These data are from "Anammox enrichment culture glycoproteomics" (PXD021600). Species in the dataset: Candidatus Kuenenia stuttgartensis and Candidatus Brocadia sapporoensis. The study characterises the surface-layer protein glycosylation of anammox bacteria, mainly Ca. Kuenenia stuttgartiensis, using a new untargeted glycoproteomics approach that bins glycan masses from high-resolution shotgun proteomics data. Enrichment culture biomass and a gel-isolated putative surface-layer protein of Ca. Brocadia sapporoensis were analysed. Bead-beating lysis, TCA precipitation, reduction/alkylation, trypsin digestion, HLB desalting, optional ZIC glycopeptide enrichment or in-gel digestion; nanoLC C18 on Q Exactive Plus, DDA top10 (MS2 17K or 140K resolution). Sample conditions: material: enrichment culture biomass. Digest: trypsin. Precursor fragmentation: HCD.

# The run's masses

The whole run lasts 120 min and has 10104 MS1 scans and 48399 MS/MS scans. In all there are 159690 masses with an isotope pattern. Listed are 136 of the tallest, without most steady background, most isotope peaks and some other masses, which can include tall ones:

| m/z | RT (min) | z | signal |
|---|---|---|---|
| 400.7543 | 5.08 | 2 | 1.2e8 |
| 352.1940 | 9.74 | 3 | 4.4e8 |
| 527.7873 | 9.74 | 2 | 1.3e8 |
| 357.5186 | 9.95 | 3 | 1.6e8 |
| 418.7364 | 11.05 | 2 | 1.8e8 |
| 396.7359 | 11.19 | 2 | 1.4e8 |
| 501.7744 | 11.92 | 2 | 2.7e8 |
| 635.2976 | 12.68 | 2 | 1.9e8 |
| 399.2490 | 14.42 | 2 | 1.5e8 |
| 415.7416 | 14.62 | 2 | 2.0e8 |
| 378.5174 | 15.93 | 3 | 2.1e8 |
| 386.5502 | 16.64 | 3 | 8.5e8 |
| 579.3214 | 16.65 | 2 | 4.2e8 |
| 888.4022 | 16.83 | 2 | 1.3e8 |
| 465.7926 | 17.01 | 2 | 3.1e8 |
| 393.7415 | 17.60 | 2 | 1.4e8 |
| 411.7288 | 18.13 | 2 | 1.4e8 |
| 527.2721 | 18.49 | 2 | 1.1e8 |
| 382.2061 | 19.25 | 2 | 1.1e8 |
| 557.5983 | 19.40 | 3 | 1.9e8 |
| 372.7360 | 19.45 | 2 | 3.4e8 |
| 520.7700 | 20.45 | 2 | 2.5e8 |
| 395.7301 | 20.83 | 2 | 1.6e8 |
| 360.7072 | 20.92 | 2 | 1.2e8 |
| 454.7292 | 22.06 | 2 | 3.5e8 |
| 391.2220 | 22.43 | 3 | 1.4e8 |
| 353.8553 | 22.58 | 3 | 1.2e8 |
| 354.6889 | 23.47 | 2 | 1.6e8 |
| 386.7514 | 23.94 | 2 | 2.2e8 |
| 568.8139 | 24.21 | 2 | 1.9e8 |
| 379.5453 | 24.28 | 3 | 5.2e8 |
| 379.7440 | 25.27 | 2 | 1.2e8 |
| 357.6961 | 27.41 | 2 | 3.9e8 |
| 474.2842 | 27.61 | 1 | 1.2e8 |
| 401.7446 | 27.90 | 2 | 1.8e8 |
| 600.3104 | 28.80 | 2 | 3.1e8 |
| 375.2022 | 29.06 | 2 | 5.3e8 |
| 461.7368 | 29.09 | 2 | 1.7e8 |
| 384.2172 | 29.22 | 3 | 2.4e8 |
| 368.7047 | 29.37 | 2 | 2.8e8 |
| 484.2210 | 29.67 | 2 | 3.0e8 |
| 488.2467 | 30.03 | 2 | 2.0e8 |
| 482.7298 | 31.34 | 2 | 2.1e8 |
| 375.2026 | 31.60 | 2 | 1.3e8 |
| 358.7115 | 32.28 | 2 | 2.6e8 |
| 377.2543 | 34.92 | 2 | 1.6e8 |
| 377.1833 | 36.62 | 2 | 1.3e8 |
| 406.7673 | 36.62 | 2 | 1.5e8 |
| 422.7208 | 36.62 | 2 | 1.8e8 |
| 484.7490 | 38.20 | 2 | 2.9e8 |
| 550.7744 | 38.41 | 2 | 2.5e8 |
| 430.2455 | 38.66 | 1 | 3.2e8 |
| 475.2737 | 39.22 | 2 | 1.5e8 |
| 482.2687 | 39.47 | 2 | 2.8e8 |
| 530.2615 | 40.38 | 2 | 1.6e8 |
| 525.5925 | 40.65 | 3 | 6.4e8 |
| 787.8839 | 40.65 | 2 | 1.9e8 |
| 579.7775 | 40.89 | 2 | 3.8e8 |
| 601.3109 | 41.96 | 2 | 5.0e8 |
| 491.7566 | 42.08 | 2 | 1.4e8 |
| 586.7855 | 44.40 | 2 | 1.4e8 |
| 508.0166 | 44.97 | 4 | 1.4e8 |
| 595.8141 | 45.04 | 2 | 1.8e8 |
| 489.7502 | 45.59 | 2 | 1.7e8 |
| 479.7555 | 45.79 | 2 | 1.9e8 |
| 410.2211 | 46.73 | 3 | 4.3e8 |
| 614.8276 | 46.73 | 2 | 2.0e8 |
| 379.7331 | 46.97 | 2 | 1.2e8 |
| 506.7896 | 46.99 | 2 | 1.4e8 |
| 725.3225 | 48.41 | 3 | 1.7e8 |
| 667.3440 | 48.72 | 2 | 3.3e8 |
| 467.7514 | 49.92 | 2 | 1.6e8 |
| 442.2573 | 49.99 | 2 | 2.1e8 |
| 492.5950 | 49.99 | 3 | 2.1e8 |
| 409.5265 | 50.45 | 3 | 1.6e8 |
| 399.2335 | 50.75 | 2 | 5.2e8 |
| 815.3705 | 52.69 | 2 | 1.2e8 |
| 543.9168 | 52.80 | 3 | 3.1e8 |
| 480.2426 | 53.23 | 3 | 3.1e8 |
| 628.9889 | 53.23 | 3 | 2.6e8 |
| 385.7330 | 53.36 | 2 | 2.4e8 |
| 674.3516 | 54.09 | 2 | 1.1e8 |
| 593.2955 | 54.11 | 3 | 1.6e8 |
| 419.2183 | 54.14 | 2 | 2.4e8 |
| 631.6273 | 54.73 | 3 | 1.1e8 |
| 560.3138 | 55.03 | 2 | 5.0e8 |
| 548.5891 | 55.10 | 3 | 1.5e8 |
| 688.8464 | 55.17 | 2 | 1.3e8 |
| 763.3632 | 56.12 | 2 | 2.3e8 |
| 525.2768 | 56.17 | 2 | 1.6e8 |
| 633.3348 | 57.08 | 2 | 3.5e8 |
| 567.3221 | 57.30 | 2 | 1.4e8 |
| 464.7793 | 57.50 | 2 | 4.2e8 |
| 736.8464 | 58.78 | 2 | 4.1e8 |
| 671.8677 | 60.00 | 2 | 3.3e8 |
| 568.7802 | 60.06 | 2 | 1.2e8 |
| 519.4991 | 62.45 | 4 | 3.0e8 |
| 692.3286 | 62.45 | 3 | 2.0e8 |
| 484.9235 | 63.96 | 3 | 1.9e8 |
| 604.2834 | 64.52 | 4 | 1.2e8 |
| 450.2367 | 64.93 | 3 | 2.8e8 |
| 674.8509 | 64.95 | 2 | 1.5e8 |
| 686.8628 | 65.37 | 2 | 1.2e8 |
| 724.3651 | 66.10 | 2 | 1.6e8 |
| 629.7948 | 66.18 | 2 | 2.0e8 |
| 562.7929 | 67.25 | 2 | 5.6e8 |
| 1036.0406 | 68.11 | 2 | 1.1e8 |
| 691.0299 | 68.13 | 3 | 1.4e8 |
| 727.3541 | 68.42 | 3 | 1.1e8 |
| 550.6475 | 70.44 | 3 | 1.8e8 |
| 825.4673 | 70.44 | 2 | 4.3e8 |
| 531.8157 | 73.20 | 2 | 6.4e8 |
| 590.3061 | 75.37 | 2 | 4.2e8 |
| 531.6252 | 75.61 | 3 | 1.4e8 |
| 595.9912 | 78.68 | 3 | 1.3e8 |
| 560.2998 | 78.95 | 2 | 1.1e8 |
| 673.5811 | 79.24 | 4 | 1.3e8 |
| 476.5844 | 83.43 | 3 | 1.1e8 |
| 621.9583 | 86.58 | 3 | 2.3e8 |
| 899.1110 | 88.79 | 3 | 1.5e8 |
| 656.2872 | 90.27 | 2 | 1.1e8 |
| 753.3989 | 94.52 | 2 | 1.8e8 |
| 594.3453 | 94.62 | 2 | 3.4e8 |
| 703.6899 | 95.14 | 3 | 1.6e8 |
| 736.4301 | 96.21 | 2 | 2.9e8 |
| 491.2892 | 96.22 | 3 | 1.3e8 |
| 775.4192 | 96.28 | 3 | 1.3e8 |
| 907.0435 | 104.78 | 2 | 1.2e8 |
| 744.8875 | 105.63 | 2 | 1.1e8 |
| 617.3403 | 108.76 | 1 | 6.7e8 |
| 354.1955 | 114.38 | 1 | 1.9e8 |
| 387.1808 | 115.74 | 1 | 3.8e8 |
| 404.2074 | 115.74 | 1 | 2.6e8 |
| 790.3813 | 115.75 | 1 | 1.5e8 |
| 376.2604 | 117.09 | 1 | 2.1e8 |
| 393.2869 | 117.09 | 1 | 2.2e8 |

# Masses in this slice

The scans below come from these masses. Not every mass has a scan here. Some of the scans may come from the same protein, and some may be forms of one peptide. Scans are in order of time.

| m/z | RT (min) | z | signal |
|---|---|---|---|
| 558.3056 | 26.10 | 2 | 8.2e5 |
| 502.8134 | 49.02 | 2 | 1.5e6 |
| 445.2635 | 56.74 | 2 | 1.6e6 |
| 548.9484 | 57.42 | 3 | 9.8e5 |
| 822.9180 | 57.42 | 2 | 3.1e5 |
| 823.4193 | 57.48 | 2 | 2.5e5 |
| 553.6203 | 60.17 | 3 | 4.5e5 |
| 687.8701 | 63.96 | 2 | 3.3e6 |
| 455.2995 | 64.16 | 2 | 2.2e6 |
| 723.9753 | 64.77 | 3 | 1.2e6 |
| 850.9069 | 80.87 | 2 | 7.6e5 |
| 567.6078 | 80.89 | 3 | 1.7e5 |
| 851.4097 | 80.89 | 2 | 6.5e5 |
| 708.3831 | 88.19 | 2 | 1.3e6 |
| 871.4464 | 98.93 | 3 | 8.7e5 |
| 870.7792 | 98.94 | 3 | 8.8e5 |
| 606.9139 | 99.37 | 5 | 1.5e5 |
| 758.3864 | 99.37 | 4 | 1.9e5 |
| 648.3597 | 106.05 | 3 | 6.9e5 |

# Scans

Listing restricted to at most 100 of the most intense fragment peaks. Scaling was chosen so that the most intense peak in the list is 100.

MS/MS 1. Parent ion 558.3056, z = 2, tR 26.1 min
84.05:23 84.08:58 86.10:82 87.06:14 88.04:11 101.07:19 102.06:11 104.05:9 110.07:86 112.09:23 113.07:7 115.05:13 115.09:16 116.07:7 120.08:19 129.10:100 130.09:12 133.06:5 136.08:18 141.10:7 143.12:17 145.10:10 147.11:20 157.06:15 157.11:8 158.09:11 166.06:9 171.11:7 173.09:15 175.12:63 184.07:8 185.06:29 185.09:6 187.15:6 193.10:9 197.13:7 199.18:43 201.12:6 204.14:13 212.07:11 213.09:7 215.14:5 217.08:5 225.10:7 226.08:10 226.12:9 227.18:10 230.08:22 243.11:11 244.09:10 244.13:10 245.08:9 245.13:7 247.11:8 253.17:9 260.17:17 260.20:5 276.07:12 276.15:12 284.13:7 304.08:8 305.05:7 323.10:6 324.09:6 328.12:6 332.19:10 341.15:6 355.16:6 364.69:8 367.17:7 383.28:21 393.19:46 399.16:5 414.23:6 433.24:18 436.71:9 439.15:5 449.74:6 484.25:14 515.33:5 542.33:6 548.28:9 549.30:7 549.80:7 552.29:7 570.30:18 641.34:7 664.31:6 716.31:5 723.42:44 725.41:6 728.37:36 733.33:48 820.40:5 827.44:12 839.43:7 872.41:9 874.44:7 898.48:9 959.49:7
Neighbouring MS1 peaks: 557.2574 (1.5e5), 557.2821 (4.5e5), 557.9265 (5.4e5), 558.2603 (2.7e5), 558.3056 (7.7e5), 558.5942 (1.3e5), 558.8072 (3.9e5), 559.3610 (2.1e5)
Peak identities: 175.12: y1+, 393.19: y3+, 733.33: y6+, 227.18: b2+, 383.28: b3+, 723.42: b6+, 157.11: y1-H2O+, 158.09: y1-NH3+, 245.13: y2-NH3+, 716.31: y6-NH3+, 872.41: y7-NH3+, 436.71: y7-NH3++, 199.18: a2+, 549.30: precursor-H2O++, 549.80: precursor-NH3++, 341.15: internal PQD, 84.05: imm Q-NH3, 86.10: imm L/I, 88.04: imm D, 101.07: imm Q, 104.05: imm M, 112.09: imm R-NH3
Match: LIRPQDMSR, unlikely

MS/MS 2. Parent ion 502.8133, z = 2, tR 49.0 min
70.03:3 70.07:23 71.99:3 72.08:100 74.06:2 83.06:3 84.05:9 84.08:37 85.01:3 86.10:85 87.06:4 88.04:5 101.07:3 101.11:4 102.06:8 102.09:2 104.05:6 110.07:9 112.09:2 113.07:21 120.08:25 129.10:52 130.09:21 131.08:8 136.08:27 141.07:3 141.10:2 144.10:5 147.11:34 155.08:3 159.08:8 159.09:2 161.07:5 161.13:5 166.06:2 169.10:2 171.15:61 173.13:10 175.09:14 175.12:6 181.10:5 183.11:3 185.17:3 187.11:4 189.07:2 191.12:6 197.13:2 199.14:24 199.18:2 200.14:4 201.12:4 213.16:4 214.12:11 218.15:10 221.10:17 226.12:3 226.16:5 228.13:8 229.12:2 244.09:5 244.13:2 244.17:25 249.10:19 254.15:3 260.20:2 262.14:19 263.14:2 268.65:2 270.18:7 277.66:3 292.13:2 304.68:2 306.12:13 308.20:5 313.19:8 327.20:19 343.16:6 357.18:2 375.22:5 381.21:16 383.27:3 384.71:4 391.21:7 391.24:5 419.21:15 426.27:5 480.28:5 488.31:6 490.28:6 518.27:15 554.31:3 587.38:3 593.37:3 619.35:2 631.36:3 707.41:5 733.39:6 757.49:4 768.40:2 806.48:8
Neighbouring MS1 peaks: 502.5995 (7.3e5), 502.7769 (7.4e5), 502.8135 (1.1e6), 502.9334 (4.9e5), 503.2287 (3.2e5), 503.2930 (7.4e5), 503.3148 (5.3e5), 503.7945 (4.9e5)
Peak identities: 147.11: y1+, 218.15: y2+, 381.21: y3+, 480.28: y4+, 593.37: y5+, 707.41: y6+, 806.48: y7+, 199.14: b2+, 129.10: y1-H2O+, 130.09: y1-NH3+, 200.14: y2-H2O+, 201.12: y2-NH3+, 171.15: a2+, 327.20: internal VNL, 426.27: internal VVNL, 72.08: imm V, 84.08: imm K-NH3, 86.10: imm L/I, 87.06: imm N, 101.11: imm K, 136.08: imm Y
Match: VVVNLVYAK, confident

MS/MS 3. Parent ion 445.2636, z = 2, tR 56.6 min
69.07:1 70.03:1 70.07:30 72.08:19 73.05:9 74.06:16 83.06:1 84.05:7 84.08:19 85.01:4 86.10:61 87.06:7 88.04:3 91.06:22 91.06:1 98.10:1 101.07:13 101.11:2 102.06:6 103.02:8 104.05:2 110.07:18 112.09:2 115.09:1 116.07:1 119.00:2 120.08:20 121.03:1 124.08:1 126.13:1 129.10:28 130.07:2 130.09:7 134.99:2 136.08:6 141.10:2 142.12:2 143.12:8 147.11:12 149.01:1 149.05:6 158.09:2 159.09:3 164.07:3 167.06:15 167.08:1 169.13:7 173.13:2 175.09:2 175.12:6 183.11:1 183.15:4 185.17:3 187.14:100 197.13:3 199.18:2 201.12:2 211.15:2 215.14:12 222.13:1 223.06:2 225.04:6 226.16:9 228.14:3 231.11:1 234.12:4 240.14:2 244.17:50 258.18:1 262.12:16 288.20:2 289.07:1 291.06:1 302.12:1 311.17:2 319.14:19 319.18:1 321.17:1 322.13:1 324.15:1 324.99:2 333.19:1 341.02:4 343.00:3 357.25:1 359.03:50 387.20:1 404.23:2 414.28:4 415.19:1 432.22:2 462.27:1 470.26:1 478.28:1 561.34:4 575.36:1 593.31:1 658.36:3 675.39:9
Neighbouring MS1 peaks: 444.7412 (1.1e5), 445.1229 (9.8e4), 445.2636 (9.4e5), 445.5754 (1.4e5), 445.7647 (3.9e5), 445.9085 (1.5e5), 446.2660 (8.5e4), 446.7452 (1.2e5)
Peak identities: 147.11: y1+, 244.17: y2+, 357.25: y3+, 414.28: y4+, 561.34: y5+, 675.39: y6+, 215.14: b2+, 129.10: y1-H2O+, 130.09: y1-NH3+, 226.16: y2-H2O+, 658.36: y6-NH3+, 197.13: b2-H2O+, 311.17: b3-H2O+, 74.06: a1+, 187.14: a2+, 183.15: internal LP-CO, 211.15: internal LP, 228.14: internal LN, 234.12: internal NF-CO, 262.12: internal NF, 319.14: internal NFG, 70.07: imm P, 84.08: imm K-NH3, 86.10: imm L/I, 87.06: imm N, 101.11: imm K, 120.08: imm F
Match: TLNFGLPK, confident

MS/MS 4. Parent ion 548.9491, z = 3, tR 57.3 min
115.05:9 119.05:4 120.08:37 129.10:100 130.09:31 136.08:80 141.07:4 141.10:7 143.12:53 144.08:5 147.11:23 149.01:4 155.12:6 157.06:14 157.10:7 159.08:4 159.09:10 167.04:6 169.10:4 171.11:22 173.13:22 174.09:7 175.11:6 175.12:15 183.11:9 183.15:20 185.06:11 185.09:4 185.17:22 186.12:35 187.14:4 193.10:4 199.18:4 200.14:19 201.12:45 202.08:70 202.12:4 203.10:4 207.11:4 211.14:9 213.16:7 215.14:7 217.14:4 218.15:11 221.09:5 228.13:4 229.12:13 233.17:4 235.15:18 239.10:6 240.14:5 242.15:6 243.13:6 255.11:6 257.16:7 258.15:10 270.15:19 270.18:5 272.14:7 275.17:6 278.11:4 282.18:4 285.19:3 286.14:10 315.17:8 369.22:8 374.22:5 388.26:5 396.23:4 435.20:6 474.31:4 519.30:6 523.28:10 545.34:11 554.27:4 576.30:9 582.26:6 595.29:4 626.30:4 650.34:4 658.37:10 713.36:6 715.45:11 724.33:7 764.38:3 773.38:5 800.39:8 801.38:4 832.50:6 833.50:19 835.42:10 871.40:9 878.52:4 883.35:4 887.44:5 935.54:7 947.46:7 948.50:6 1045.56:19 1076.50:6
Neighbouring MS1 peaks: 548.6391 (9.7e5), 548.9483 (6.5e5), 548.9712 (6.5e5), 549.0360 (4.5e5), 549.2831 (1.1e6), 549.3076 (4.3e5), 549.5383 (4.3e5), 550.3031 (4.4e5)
Peak identities: 147.11: y1+, 218.15: y2+, 576.30: y6+, 713.36: y7+, 800.39: y8+, 947.46: y9+, 1076.50: y10+, 171.11: b2+, 270.18: b3+, 129.10: y1-H2O+, 130.09: y1-NH3+, 200.14: y2-H2O+, 201.12: y2-NH3+, 143.12: a2+, 286.14: internal VAD, 120.08: imm F
Match: GIVADIEFSHGATEAK, confident
Apparently also in the isolation window: SNIVGKPIANMMLQK/3 at m/z 548.64, with 202.08: b2+, 275.17: y2+, 315.17: b3+, 388.26: y3+, 519.30: y4+, 650.34: y5+, 835.42: y7+, 1045.56: y9+

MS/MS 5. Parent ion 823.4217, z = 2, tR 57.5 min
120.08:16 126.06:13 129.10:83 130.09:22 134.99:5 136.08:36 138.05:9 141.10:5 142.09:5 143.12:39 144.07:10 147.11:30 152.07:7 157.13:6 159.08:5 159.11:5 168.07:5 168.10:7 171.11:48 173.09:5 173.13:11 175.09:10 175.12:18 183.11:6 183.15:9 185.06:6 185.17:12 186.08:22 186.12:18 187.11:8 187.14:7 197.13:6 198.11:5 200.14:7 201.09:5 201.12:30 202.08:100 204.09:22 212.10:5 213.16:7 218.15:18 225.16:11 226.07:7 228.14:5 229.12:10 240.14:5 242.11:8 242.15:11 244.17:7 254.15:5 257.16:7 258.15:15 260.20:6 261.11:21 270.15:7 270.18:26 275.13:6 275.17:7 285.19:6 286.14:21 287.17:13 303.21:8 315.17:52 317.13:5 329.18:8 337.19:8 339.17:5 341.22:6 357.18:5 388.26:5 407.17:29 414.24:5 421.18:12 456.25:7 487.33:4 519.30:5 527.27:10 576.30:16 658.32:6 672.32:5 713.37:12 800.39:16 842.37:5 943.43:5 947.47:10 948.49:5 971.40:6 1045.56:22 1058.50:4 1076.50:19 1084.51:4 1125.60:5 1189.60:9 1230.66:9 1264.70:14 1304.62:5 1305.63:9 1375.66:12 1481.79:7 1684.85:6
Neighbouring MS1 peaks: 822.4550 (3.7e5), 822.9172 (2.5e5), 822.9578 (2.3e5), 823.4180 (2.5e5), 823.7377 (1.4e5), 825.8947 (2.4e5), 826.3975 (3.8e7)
Peak identities: 147.11: y1+, 218.15: y2+, 576.30: y6+, 713.37: y7+, 800.39: y8+, 947.47: y9+, 1076.50: y10+, 1189.60: y11+, 1304.62: y12+, 1375.66: y13+, 171.11: b2+, 270.18: b3+, 341.22: b4+, 456.25: b5+, 129.10: y1-H2O+, 130.09: y1-NH3+, 200.14: y2-H2O+, 201.12: y2-NH3+, 329.18: y3-H2O+, 1058.50: y10-H2O+, 143.12: a2+, 286.14: internal VAD, 120.08: imm F, 1305.63: y12+ isotope
Match: GIVADIEFSHGATEAK as its M+1 isotope, confident

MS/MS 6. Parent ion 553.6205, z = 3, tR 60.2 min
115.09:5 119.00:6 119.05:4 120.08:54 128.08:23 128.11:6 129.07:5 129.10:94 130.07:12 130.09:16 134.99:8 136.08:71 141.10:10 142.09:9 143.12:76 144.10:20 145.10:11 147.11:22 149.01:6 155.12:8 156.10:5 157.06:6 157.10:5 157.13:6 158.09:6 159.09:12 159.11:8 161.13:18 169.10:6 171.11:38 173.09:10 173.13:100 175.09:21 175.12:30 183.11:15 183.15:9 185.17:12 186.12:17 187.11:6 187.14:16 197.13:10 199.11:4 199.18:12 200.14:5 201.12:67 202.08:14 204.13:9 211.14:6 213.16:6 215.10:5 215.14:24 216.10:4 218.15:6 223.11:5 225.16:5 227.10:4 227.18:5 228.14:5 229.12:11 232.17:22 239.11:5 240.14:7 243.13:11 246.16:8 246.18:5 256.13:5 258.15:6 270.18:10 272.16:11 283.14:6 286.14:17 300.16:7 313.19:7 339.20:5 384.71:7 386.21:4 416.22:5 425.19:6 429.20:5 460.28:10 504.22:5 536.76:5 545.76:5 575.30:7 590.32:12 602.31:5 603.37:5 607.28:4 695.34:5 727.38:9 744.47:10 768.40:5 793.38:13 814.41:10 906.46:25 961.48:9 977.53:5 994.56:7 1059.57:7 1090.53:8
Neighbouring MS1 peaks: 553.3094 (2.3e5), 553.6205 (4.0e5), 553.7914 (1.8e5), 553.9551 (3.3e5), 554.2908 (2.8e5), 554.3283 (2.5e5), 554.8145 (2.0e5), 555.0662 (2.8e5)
Against scan 4, the neutral mass is about 14.01 Da heavier. Shared peaks include that scan's b2+, b3+, y1+ and y2+. Shifted by that mass: scan 4's y6+ to 590.32, y7+ to 727.38, y8+ to 814.41, y9+ to 961.48, y10+ to 1090.53.
Peak identities: 147.11: y1+, 218.15: y2+, 590.32: y6+, 727.38: y7+, 814.41: y8+, 961.48: y9+, 1090.53: y10+, 545.76: y10++, 602.31: y11++, 695.34: y13++, 171.11: b2+, 270.18: b3+, 129.10: y1-H2O+, 130.09: y1-NH3+, 200.14: y2-H2O+, 201.12: y2-NH3+, 258.15: y5-H2O++, 536.76: y10-H2O++, 143.12: a2+, 286.14: internal VAD, 300.16: internal ADI, 429.20: internal ADIE, 120.08: imm F
Match: GIVADIEFSHGATE[+14.0157]AK, likely / GIVADIEFSHGATEAK[+14.0157], unlikely
The peaks do not settle the modification site.

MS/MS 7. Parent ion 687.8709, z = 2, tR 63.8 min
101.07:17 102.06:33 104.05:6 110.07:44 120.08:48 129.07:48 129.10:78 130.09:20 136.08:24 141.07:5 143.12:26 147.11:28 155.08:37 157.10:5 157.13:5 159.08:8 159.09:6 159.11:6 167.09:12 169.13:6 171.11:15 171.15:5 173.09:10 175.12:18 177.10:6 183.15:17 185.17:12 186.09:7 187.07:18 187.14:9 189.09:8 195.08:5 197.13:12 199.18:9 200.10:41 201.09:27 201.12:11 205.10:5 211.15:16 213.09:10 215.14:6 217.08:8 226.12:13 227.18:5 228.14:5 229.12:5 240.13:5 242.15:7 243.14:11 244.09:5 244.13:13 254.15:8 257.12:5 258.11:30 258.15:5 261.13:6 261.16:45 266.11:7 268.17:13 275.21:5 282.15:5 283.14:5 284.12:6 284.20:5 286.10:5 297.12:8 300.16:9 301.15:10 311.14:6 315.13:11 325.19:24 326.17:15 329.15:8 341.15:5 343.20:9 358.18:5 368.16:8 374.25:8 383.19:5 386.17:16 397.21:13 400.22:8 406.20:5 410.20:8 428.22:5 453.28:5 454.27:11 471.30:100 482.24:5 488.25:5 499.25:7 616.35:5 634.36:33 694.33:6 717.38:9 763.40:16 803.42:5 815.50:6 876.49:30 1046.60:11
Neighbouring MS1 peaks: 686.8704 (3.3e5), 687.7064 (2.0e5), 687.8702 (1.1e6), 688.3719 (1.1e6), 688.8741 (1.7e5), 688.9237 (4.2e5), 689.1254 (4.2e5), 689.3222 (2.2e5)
Peak identities: 147.11: y1+, 261.16: y2+, 471.30: y4+, 634.36: y5+, 763.40: y6+, 876.49: y7+, 1046.60: y9+, 129.07: b2+, 200.10: b3+, 329.15: b4+, 386.17: b5+, 499.25: b6+, 129.10: y1-H2O+, 130.09: y1-NH3+, 244.13: y2-NH3+, 453.28: y4-H2O+, 454.27: y4-NH3+, 311.14: b4-H2O+, 368.16: b5-H2O+, 101.07: a2+, 301.15: a4+, 258.11: internal GAE, 282.15: internal EGI-H2O, 284.20: internal GII, 300.16: internal EGI, 315.13: internal GAEG, 325.19: internal PLN, 406.20: internal IEY, 488.25: internal YPLN, 102.06: imm E, 136.08: imm Y
Match: AGAEGIIEYPLNK, confident

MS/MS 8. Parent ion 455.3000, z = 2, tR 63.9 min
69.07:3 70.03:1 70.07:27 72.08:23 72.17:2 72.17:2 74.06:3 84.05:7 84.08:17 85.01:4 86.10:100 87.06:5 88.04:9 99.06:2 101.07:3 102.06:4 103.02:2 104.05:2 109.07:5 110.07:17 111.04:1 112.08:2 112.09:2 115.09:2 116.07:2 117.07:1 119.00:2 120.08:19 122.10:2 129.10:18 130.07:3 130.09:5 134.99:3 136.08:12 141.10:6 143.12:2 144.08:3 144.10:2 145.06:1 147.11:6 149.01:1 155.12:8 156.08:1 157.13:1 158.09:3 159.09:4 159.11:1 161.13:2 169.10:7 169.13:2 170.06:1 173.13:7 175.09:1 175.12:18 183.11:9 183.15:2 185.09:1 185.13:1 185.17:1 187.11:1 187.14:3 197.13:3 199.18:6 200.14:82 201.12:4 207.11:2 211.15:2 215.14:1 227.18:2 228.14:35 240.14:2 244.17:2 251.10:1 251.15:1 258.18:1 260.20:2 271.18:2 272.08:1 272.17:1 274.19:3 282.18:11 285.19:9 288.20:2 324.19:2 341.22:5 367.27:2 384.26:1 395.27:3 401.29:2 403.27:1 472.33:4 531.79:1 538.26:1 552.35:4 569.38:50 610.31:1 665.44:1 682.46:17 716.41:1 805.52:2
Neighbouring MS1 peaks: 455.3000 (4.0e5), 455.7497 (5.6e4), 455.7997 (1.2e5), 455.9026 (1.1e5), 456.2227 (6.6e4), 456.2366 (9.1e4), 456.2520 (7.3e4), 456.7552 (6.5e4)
Peak identities: 175.12: y1+, 288.20: y2+, 401.29: y3+, 472.33: y4+, 569.38: y5+, 285.19: y5++, 682.46: y6+, 228.14: b2+, 341.22: b3+, 158.09: y1-NH3+, 271.18: y2-NH3+, 384.26: y3-NH3+, 552.35: y5-NH3+, 665.44: y6-NH3+, 324.19: b3-NH3+, 87.06: a1+, 200.14: a2+, 141.10: internal PA-CO, 157.13: internal AL-CO, 169.10: internal PA, 183.15: internal IP-CO, 185.13: internal AL, 199.18: internal II-CO, 211.15: internal IP, 227.18: internal II, 282.18: internal IPA, 395.27: internal IIPA, 70.07: imm P, 86.10: imm L/I, 112.09: imm R-NH3
Match: NIIPALIR, confident

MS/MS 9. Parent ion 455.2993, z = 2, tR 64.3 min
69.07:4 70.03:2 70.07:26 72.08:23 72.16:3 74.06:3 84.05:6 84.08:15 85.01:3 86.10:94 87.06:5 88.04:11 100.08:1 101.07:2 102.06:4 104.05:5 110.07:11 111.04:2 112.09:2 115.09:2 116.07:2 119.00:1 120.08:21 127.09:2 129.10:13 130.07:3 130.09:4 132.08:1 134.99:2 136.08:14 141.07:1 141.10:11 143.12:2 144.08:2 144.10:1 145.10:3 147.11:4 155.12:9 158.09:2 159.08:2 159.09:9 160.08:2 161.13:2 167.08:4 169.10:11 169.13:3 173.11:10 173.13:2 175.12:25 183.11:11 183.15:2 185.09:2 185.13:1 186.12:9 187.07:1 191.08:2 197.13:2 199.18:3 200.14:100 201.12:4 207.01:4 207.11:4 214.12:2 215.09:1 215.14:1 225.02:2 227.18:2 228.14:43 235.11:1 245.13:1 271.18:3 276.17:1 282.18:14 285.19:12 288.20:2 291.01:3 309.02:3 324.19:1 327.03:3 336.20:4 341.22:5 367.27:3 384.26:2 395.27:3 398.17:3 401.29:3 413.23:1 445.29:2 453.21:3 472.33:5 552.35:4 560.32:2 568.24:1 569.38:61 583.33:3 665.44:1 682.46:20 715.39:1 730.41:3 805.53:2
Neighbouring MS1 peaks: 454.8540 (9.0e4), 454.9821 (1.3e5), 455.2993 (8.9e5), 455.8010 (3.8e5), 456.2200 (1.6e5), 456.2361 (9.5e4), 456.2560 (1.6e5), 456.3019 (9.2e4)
The same precursor as scan 8 and at about the same time. The peaks in common include that scan's b3+, y1+, y2+, y3+, y4+, y5+, y5++ and y6+.
Peak identities: 175.12: y1+, 288.20: y2+, 401.29: y3+, 472.33: y4+, 569.38: y5+, 285.19: y5++, 682.46: y6+, 228.14: b2+, 341.22: b3+, 158.09: y1-NH3+, 271.18: y2-NH3+, 384.26: y3-NH3+, 552.35: y5-NH3+, 665.44: y6-NH3+, 324.19: b3-NH3+, 87.06: a1+, 200.14: a2+, 141.10: internal PA-CO, 169.10: internal PA, 185.13: internal AL, 199.18: internal II-CO, 227.18: internal II, 282.18: internal IPA, 395.27: internal IIPA, 70.07: imm P, 86.10: imm L/I, 112.09: imm R-NH3
Match: NIIPALIR, confident

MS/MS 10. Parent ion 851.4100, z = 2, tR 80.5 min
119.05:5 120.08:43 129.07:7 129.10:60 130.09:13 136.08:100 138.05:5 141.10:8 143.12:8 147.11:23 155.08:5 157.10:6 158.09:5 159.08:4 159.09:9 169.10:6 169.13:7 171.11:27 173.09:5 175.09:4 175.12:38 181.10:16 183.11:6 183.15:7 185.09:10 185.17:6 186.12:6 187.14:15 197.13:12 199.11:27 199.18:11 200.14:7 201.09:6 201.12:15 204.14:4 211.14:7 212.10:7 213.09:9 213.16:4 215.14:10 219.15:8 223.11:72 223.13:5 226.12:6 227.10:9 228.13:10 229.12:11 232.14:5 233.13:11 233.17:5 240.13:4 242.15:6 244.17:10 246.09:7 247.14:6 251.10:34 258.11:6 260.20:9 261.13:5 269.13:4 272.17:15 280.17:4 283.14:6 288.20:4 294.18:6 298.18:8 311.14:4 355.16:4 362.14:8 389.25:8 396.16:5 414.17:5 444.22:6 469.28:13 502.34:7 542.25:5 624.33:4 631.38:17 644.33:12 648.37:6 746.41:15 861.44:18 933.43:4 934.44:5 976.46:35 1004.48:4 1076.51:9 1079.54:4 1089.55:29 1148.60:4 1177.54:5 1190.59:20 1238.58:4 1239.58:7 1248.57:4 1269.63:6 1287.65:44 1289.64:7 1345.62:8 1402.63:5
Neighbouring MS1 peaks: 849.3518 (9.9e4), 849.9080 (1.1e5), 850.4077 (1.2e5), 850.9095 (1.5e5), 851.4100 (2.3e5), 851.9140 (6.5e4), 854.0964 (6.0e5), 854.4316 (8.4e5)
Peak identities: 175.12: y1+, 288.20: y2+, 389.25: y3+, 502.34: y4+, 631.38: y5+, 746.41: y6+, 861.44: y7+, 976.46: y8+, 1089.55: y9+, 1190.59: y10+, 1287.65: y11+, 644.33: y11++, 251.10: b2+, 414.17: b3+, 158.09: y1-NH3+, 1269.63: y11-H2O+, 396.16: b3-H2O+, 223.11: a2+, 542.25: internal PTIDD, 136.08: imm Y
Match: SYYPTIDDDEITIR as its M+1 isotope, confident

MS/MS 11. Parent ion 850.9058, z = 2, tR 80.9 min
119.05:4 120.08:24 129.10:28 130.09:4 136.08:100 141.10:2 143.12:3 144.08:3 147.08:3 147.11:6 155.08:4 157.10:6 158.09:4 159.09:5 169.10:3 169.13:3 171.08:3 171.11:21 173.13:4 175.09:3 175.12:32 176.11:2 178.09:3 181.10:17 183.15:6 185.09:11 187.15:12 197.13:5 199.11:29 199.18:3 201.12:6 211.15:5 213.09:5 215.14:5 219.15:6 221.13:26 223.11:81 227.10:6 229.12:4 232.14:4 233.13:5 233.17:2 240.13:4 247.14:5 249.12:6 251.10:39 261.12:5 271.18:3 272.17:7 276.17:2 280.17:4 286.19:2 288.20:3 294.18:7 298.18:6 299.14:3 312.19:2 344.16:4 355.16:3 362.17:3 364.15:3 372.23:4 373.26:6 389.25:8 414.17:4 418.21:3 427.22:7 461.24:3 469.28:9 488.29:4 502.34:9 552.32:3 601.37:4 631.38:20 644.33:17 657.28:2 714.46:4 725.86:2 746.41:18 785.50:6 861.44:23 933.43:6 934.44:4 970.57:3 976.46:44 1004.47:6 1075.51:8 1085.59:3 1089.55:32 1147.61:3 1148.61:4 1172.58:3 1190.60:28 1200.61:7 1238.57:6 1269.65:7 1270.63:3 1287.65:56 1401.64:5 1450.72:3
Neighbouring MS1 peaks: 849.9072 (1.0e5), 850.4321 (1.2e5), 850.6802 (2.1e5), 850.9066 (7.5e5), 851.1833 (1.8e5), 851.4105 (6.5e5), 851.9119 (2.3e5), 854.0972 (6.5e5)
Peak identities: 175.12: y1+, 288.20: y2+, 389.25: y3+, 502.34: y4+, 631.38: y5+, 746.41: y6+, 861.44: y7+, 976.46: y8+, 1089.55: y9+, 1190.60: y10+, 1287.65: y11+, 644.33: y11++, 1450.72: y12+, 725.86: y12++, 251.10: b2+, 414.17: b3+, 158.09: y1-NH3+, 271.18: y2-NH3+, 372.23: y3-NH3+, 1172.58: y10-H2O+, 1270.63: y11-NH3+, 223.11: a2+, 171.11: internal PT-CO, 181.10: internal PT-H2O, 187.15: internal TI-CO, 197.13: internal TI-H2O, 199.11: internal PT, 201.12: internal ID-CO, 215.14: internal TI, 229.12: internal ID, 233.13: internal YP-CO, 261.12: internal YP, 294.18: internal PTI-H2O, 312.19: internal PTI, 344.16: internal YPT-H2O, 362.17: internal YPT, 427.22: internal PTID, 136.08: imm Y
Match: SYYPTIDDDEITIR, confident

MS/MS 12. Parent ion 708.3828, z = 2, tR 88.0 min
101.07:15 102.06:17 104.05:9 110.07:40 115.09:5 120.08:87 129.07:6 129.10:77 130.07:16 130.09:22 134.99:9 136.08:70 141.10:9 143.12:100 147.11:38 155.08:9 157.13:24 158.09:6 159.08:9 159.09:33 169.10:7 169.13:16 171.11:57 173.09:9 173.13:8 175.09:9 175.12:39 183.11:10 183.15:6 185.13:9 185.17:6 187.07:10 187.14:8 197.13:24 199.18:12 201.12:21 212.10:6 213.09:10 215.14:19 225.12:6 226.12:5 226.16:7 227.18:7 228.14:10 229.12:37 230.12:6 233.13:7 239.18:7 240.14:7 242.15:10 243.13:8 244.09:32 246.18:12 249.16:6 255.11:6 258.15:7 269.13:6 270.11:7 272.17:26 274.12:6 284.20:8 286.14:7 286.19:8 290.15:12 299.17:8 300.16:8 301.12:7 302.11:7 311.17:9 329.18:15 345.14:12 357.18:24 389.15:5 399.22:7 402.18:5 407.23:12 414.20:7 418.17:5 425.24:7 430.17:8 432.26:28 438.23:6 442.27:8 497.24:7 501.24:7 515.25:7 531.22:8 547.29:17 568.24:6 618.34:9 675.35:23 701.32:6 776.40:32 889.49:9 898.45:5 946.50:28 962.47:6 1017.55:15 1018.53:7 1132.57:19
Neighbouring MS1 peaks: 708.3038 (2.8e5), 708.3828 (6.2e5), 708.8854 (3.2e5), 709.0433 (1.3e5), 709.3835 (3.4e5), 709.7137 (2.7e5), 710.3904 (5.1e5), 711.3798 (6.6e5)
Peak identities: 147.11: y1+, 246.18: y2+, 432.26: y3+, 547.29: y4+, 675.35: y6+, 776.40: y7+, 889.49: y8+, 946.50: y9+, 1017.55: y10+, 1132.57: y11+, 171.11: b2+, 284.20: b3+, 399.22: b4+, 129.10: y1-H2O+, 130.09: y1-NH3+, 143.12: a2+, 242.15: internal AGL, 244.09: internal DAG, 300.16: internal IDA, 329.18: internal GLTG, 345.14: internal TGAD, 357.18: internal IDAG, 430.17: internal GADW, 159.09: imm W
Match: GIIDAGLTGADWVK, confident

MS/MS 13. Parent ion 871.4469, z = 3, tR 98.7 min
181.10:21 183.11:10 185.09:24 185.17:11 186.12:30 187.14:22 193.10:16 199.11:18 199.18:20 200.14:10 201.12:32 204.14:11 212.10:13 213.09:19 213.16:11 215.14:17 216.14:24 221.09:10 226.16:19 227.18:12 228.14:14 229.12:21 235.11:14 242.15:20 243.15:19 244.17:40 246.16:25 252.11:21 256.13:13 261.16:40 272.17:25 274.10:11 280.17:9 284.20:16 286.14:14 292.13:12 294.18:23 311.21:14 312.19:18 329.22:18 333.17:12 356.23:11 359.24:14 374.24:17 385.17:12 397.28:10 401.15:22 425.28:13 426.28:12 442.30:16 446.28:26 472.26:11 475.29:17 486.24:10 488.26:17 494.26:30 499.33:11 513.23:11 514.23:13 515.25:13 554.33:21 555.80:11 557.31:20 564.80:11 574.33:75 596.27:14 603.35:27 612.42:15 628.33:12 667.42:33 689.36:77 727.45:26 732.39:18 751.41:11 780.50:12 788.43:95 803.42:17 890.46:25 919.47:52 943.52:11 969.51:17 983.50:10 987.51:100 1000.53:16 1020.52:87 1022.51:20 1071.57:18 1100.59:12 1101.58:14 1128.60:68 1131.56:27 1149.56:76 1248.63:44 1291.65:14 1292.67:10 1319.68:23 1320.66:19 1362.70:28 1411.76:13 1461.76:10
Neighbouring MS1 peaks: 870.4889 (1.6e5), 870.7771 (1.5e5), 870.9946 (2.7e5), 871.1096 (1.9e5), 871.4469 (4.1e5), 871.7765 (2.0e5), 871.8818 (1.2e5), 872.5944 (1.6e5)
Peak identities: 246.16: y2+, 359.24: y3+, 446.28: y4+, 574.33: y5+, 689.36: y6+, 788.43: y7+, 919.47: y8+, 1020.52: y9+, 1149.56: y10+, 1248.63: y11+, 1319.68: y12+, 226.16: b2+, 426.28: b4+, 943.52: b9+, 472.26: b9++, 1000.53: b10+, 1071.57: b11+, 1128.60: b12+, 564.80: b12++, 1291.65: b13+, 1362.70: b14+, 1461.76: b15+, 557.31: y5-NH3+, 1131.56: y10-H2O+, 555.80: b12-H2O++, 1100.59: a12+, 181.10: internal PT-H2O, 183.11: internal TV-H2O, 187.14: internal TL-CO, 193.10: internal GY-CO, 199.11: internal PT, 201.12: internal TV, 215.14: internal TL, 221.09: internal GY, 229.12: internal VE, 235.11: internal YA, 274.10: internal SEG, 292.13: internal AGY
Match: KPTVSTLSEGAGYAVETMVDQSIAR as its M+2 isotope, confident

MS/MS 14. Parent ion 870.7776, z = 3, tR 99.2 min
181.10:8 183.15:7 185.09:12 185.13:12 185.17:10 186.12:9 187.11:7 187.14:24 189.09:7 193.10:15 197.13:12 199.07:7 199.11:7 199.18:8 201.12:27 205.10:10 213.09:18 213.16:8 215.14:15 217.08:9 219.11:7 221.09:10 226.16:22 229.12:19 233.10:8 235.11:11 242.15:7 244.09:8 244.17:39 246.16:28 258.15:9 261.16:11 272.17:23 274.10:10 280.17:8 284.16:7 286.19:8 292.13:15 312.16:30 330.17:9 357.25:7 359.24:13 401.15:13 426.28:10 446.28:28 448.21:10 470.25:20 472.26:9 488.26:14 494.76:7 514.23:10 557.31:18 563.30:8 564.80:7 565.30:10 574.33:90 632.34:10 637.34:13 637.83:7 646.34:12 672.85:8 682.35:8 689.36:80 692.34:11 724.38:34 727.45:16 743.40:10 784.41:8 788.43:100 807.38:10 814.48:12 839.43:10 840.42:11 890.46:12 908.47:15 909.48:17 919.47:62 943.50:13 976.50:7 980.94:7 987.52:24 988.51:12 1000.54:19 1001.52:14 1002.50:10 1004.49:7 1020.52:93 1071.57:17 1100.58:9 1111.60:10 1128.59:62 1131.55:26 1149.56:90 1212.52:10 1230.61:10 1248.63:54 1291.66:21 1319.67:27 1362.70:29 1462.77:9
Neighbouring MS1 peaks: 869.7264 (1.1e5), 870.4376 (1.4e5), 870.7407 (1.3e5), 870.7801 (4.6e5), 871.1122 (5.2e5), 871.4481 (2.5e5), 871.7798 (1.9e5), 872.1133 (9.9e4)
Peak identities: 246.16: y2+, 359.24: y3+, 446.28: y4+, 574.33: y5+, 689.36: y6+, 788.43: y7+, 919.47: y8+, 1020.52: y9+, 1149.56: y10+, 1248.63: y11+, 1319.67: y12+, 226.16: b2+, 426.28: b4+, 727.45: b7+, 472.26: b9++, 1000.54: b10+, 1071.57: b11+, 1128.59: b12+, 564.80: b12++, 1291.66: b13+, 646.34: b13++, 1362.70: b14+, 557.31: y5-NH3+, 1002.50: y9-H2O+, 1131.55: y10-H2O+, 672.85: b14-H2O++, 181.10: internal PT-H2O, 185.13: internal IA, 187.11: internal VS, 187.14: internal TL-CO, 189.09: internal ST, 193.10: internal GY-CO, 197.13: internal TL-H2O, 199.07: internal SE-H2O, 199.11: internal PT, 201.12: internal TV, 205.10: internal TM-CO, 215.14: internal TL, 217.08: internal SE, 221.09: internal GY, 233.10: internal TM, 235.11: internal YA, 244.09: internal DQ, 274.10: internal SEG, 292.13: internal AGY, 312.16: internal LSE-H2O, 330.17: internal LSE
Match: KPTVSTLSEGAGYAVETMVDQSIAR, confident

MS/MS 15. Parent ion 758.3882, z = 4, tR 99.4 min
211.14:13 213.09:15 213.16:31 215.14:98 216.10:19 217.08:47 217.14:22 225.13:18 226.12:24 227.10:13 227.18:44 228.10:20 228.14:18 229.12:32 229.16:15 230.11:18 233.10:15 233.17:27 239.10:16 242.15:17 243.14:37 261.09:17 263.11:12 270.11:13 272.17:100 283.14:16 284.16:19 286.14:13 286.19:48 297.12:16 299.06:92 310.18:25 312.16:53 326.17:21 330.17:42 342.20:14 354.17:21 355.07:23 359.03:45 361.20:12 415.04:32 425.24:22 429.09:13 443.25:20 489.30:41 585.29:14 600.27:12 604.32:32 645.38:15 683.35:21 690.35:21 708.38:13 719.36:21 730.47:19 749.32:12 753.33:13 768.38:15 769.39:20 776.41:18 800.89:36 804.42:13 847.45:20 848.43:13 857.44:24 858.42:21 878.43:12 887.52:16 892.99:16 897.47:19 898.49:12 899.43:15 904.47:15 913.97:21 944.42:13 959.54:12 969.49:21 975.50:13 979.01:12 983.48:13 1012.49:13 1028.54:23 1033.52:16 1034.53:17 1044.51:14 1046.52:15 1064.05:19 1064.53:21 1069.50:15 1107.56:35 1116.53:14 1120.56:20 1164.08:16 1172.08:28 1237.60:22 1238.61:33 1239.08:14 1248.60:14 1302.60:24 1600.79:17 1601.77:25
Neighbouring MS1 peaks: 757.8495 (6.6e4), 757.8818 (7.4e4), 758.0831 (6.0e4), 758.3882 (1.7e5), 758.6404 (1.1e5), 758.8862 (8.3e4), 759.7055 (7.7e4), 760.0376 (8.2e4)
Peak identities: 489.30: y3+, 604.32: y4+, 719.36: y5+, 847.45: y6+, 1033.52: y7+, 1120.56: y8+, 1248.60: y9+, 1600.79: y12+, 800.89: y12++, 857.44: y13++, 913.97: y14++, 1028.54: y16++, 1064.05: y17++, 1107.56: y18++, 1172.08: y19++, 1237.60: y20++, 227.18: b2+, 342.20: b3+, 443.25: b4+, 286.19: y2-NH3+, 848.43: y13-H2O++, 969.49: y15-NH3++, 425.24: b4-H2O+, 312.16: internal IDT-H2O, 330.17: internal IDT, 1034.53: y7+ isotope
Match: IIDTIMESATQLITNHQSWKDDWKR as its M+1 isotope, confident

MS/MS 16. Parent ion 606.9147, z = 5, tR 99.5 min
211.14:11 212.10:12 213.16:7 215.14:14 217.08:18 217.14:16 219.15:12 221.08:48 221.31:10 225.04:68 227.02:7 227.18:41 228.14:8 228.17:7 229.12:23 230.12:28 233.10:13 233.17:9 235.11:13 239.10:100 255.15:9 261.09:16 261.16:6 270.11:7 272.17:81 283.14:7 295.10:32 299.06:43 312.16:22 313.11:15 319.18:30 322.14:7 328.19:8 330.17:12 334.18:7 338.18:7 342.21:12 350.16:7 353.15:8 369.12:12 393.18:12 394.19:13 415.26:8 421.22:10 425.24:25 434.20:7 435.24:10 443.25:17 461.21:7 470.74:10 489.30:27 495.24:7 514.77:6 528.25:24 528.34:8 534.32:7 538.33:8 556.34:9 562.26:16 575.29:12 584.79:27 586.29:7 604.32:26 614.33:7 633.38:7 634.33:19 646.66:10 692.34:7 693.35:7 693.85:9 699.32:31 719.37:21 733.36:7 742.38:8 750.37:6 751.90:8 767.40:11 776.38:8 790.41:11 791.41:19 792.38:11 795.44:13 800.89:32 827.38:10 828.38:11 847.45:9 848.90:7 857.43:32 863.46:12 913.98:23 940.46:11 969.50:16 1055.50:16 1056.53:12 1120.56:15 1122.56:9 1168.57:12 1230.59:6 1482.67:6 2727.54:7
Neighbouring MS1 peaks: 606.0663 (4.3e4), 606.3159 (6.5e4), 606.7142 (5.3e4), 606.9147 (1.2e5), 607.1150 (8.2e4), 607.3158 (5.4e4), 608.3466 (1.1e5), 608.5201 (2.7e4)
Peak identities: 489.30: y3+, 604.32: y4+, 847.45: y6+, 1120.56: y8+, 693.35: y10++, 750.37: y11++, 800.89: y12++, 857.43: y13++, 913.98: y14++, 227.18: b2+, 342.21: b3+, 443.25: b4+, 556.34: b5+, 1230.59: y9-H2O+, 792.38: y12-NH3++, 969.50: y15-NH3++, 425.24: b4-H2O+, 538.33: b5-H2O+, 312.16: internal IDT-H2O, 330.17: internal IDT, 461.21: internal DTIM, 693.85: y10++ isotope
Match: IIDTIMESATQLITNHQSWKDDWKR as its M+1 isotope, confident

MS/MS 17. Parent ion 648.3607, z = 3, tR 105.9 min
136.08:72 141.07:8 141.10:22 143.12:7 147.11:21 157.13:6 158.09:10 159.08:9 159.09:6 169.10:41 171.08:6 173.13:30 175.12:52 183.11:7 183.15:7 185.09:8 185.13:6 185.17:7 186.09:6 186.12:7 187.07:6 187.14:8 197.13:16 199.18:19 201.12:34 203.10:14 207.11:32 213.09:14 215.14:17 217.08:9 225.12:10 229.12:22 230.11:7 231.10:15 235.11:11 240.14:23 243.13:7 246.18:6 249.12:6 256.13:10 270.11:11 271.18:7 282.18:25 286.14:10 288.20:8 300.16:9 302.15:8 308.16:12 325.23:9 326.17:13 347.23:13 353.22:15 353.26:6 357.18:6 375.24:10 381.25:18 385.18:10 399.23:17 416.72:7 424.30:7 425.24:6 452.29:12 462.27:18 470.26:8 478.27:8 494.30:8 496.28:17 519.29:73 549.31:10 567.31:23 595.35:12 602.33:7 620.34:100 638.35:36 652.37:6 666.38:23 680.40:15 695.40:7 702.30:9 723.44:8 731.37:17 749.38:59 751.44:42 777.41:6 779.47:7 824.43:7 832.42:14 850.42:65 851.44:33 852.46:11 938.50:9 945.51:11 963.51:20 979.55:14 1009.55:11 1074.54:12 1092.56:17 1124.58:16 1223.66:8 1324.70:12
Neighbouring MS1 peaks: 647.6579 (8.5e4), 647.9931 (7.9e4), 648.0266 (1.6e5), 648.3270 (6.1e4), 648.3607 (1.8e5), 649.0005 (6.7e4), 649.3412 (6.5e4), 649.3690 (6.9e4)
Peak identities: 175.12: y1+, 288.20: y2+, 375.24: y3+, 462.27: y4+, 519.29: y5+, 620.34: y6+, 749.38: y7+, 963.51: y9+, 1092.56: y10+, 169.10: b2+, 240.14: b3+, 353.22: b4+, 452.29: b5+, 567.31: b6+, 638.35: b7+, 751.44: b8+, 979.55: b10+, 158.09: y1-NH3+, 271.18: y2-NH3+, 602.33: y6-H2O+, 731.37: y7-H2O+, 832.42: y8-H2O+, 416.72: y8-H2O++, 1074.54: y10-H2O+, 549.31: b6-H2O+, 141.10: a2+, 325.23: a4+, 424.30: a5+, 723.44: a8+, 141.07: internal TG-H2O, 157.13: internal AL-CO, 159.08: internal TG, 173.13: internal SL-CO, 183.11: internal SL-H2O, 185.13: internal AL, 187.07: internal DA, 187.14: internal LT-CO, 197.13: internal LT-H2O, 201.12: internal SL, 203.10: internal TE-CO, 213.09: internal TE-H2O, 215.14: internal LT, 225.12: internal EL-H2O, 229.12: internal VE, 231.10: internal TE, 243.13: internal EL, 282.18: internal PAL, 286.14: internal VDA, 300.16: internal DAI, 381.25: internal PALV, 399.23: internal ALVD, 496.28: internal PALVD
Match: APALVDAIVELTETGSSLR as its M+1 isotope, confident

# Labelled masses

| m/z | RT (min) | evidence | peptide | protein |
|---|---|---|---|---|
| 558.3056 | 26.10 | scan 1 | LIRPQDMSR (only a guess) | hisG, if the peptide is right |
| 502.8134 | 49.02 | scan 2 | VVVNLVYAK | hisG |
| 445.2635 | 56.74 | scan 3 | TLNFGLPK | hisG |
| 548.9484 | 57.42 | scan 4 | GIVADIEFSHGATEAK | hisG |
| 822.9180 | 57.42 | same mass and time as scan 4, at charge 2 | GIVADIEFSHGATEAK | hisG |
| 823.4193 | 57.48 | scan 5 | GIVADIEFSHGATEAK as its M+1 isotope | hisG |
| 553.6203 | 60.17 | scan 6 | GIVADIEFSHGATE[+14.0157]AK (uncertain) | hisG, if the peptide is right |
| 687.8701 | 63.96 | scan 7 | AGAEGIIEYPLNK | hisG |
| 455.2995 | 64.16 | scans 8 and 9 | NIIPALIR | hisG |
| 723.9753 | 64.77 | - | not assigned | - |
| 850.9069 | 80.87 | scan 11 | SYYPTIDDDEITIR | hisG |
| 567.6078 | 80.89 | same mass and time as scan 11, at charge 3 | SYYPTIDDDEITIR | hisG |
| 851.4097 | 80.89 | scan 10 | SYYPTIDDDEITIR as its M+1 isotope | hisG |
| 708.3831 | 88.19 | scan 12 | GIIDAGLTGADWVK | hisG |
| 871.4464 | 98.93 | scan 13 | KPTVSTLSEGAGYAVETMVDQSIAR as its M+2 isotope | hisG |
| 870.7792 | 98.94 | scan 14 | KPTVSTLSEGAGYAVETMVDQSIAR | hisG |
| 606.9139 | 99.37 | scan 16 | IIDTIMESATQLITNHQSWKDDWKR as its M+1 isotope | hisG |
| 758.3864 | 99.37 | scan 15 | IIDTIMESATQLITNHQSWKDDWKR as its M+1 isotope | hisG |
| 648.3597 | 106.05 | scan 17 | APALVDAIVELTETGSSLR as its M+1 isotope | hisG |

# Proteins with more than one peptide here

- Scans 2, 3, 4, 5, 7, 8, 9, 10, 11, 12, 13, 14, 15, 16 and 17: 10 peptides of ATP phosphoribosyltransferase (hisG, Q1Q1F2, Kuenenia stuttgartiensis). These scans cover residues 3-10, 34-47, 61-74, 82-90, 135-169, 175-199 and 242-287 of its 290 residues. Scans 1 and 6 may belong here too.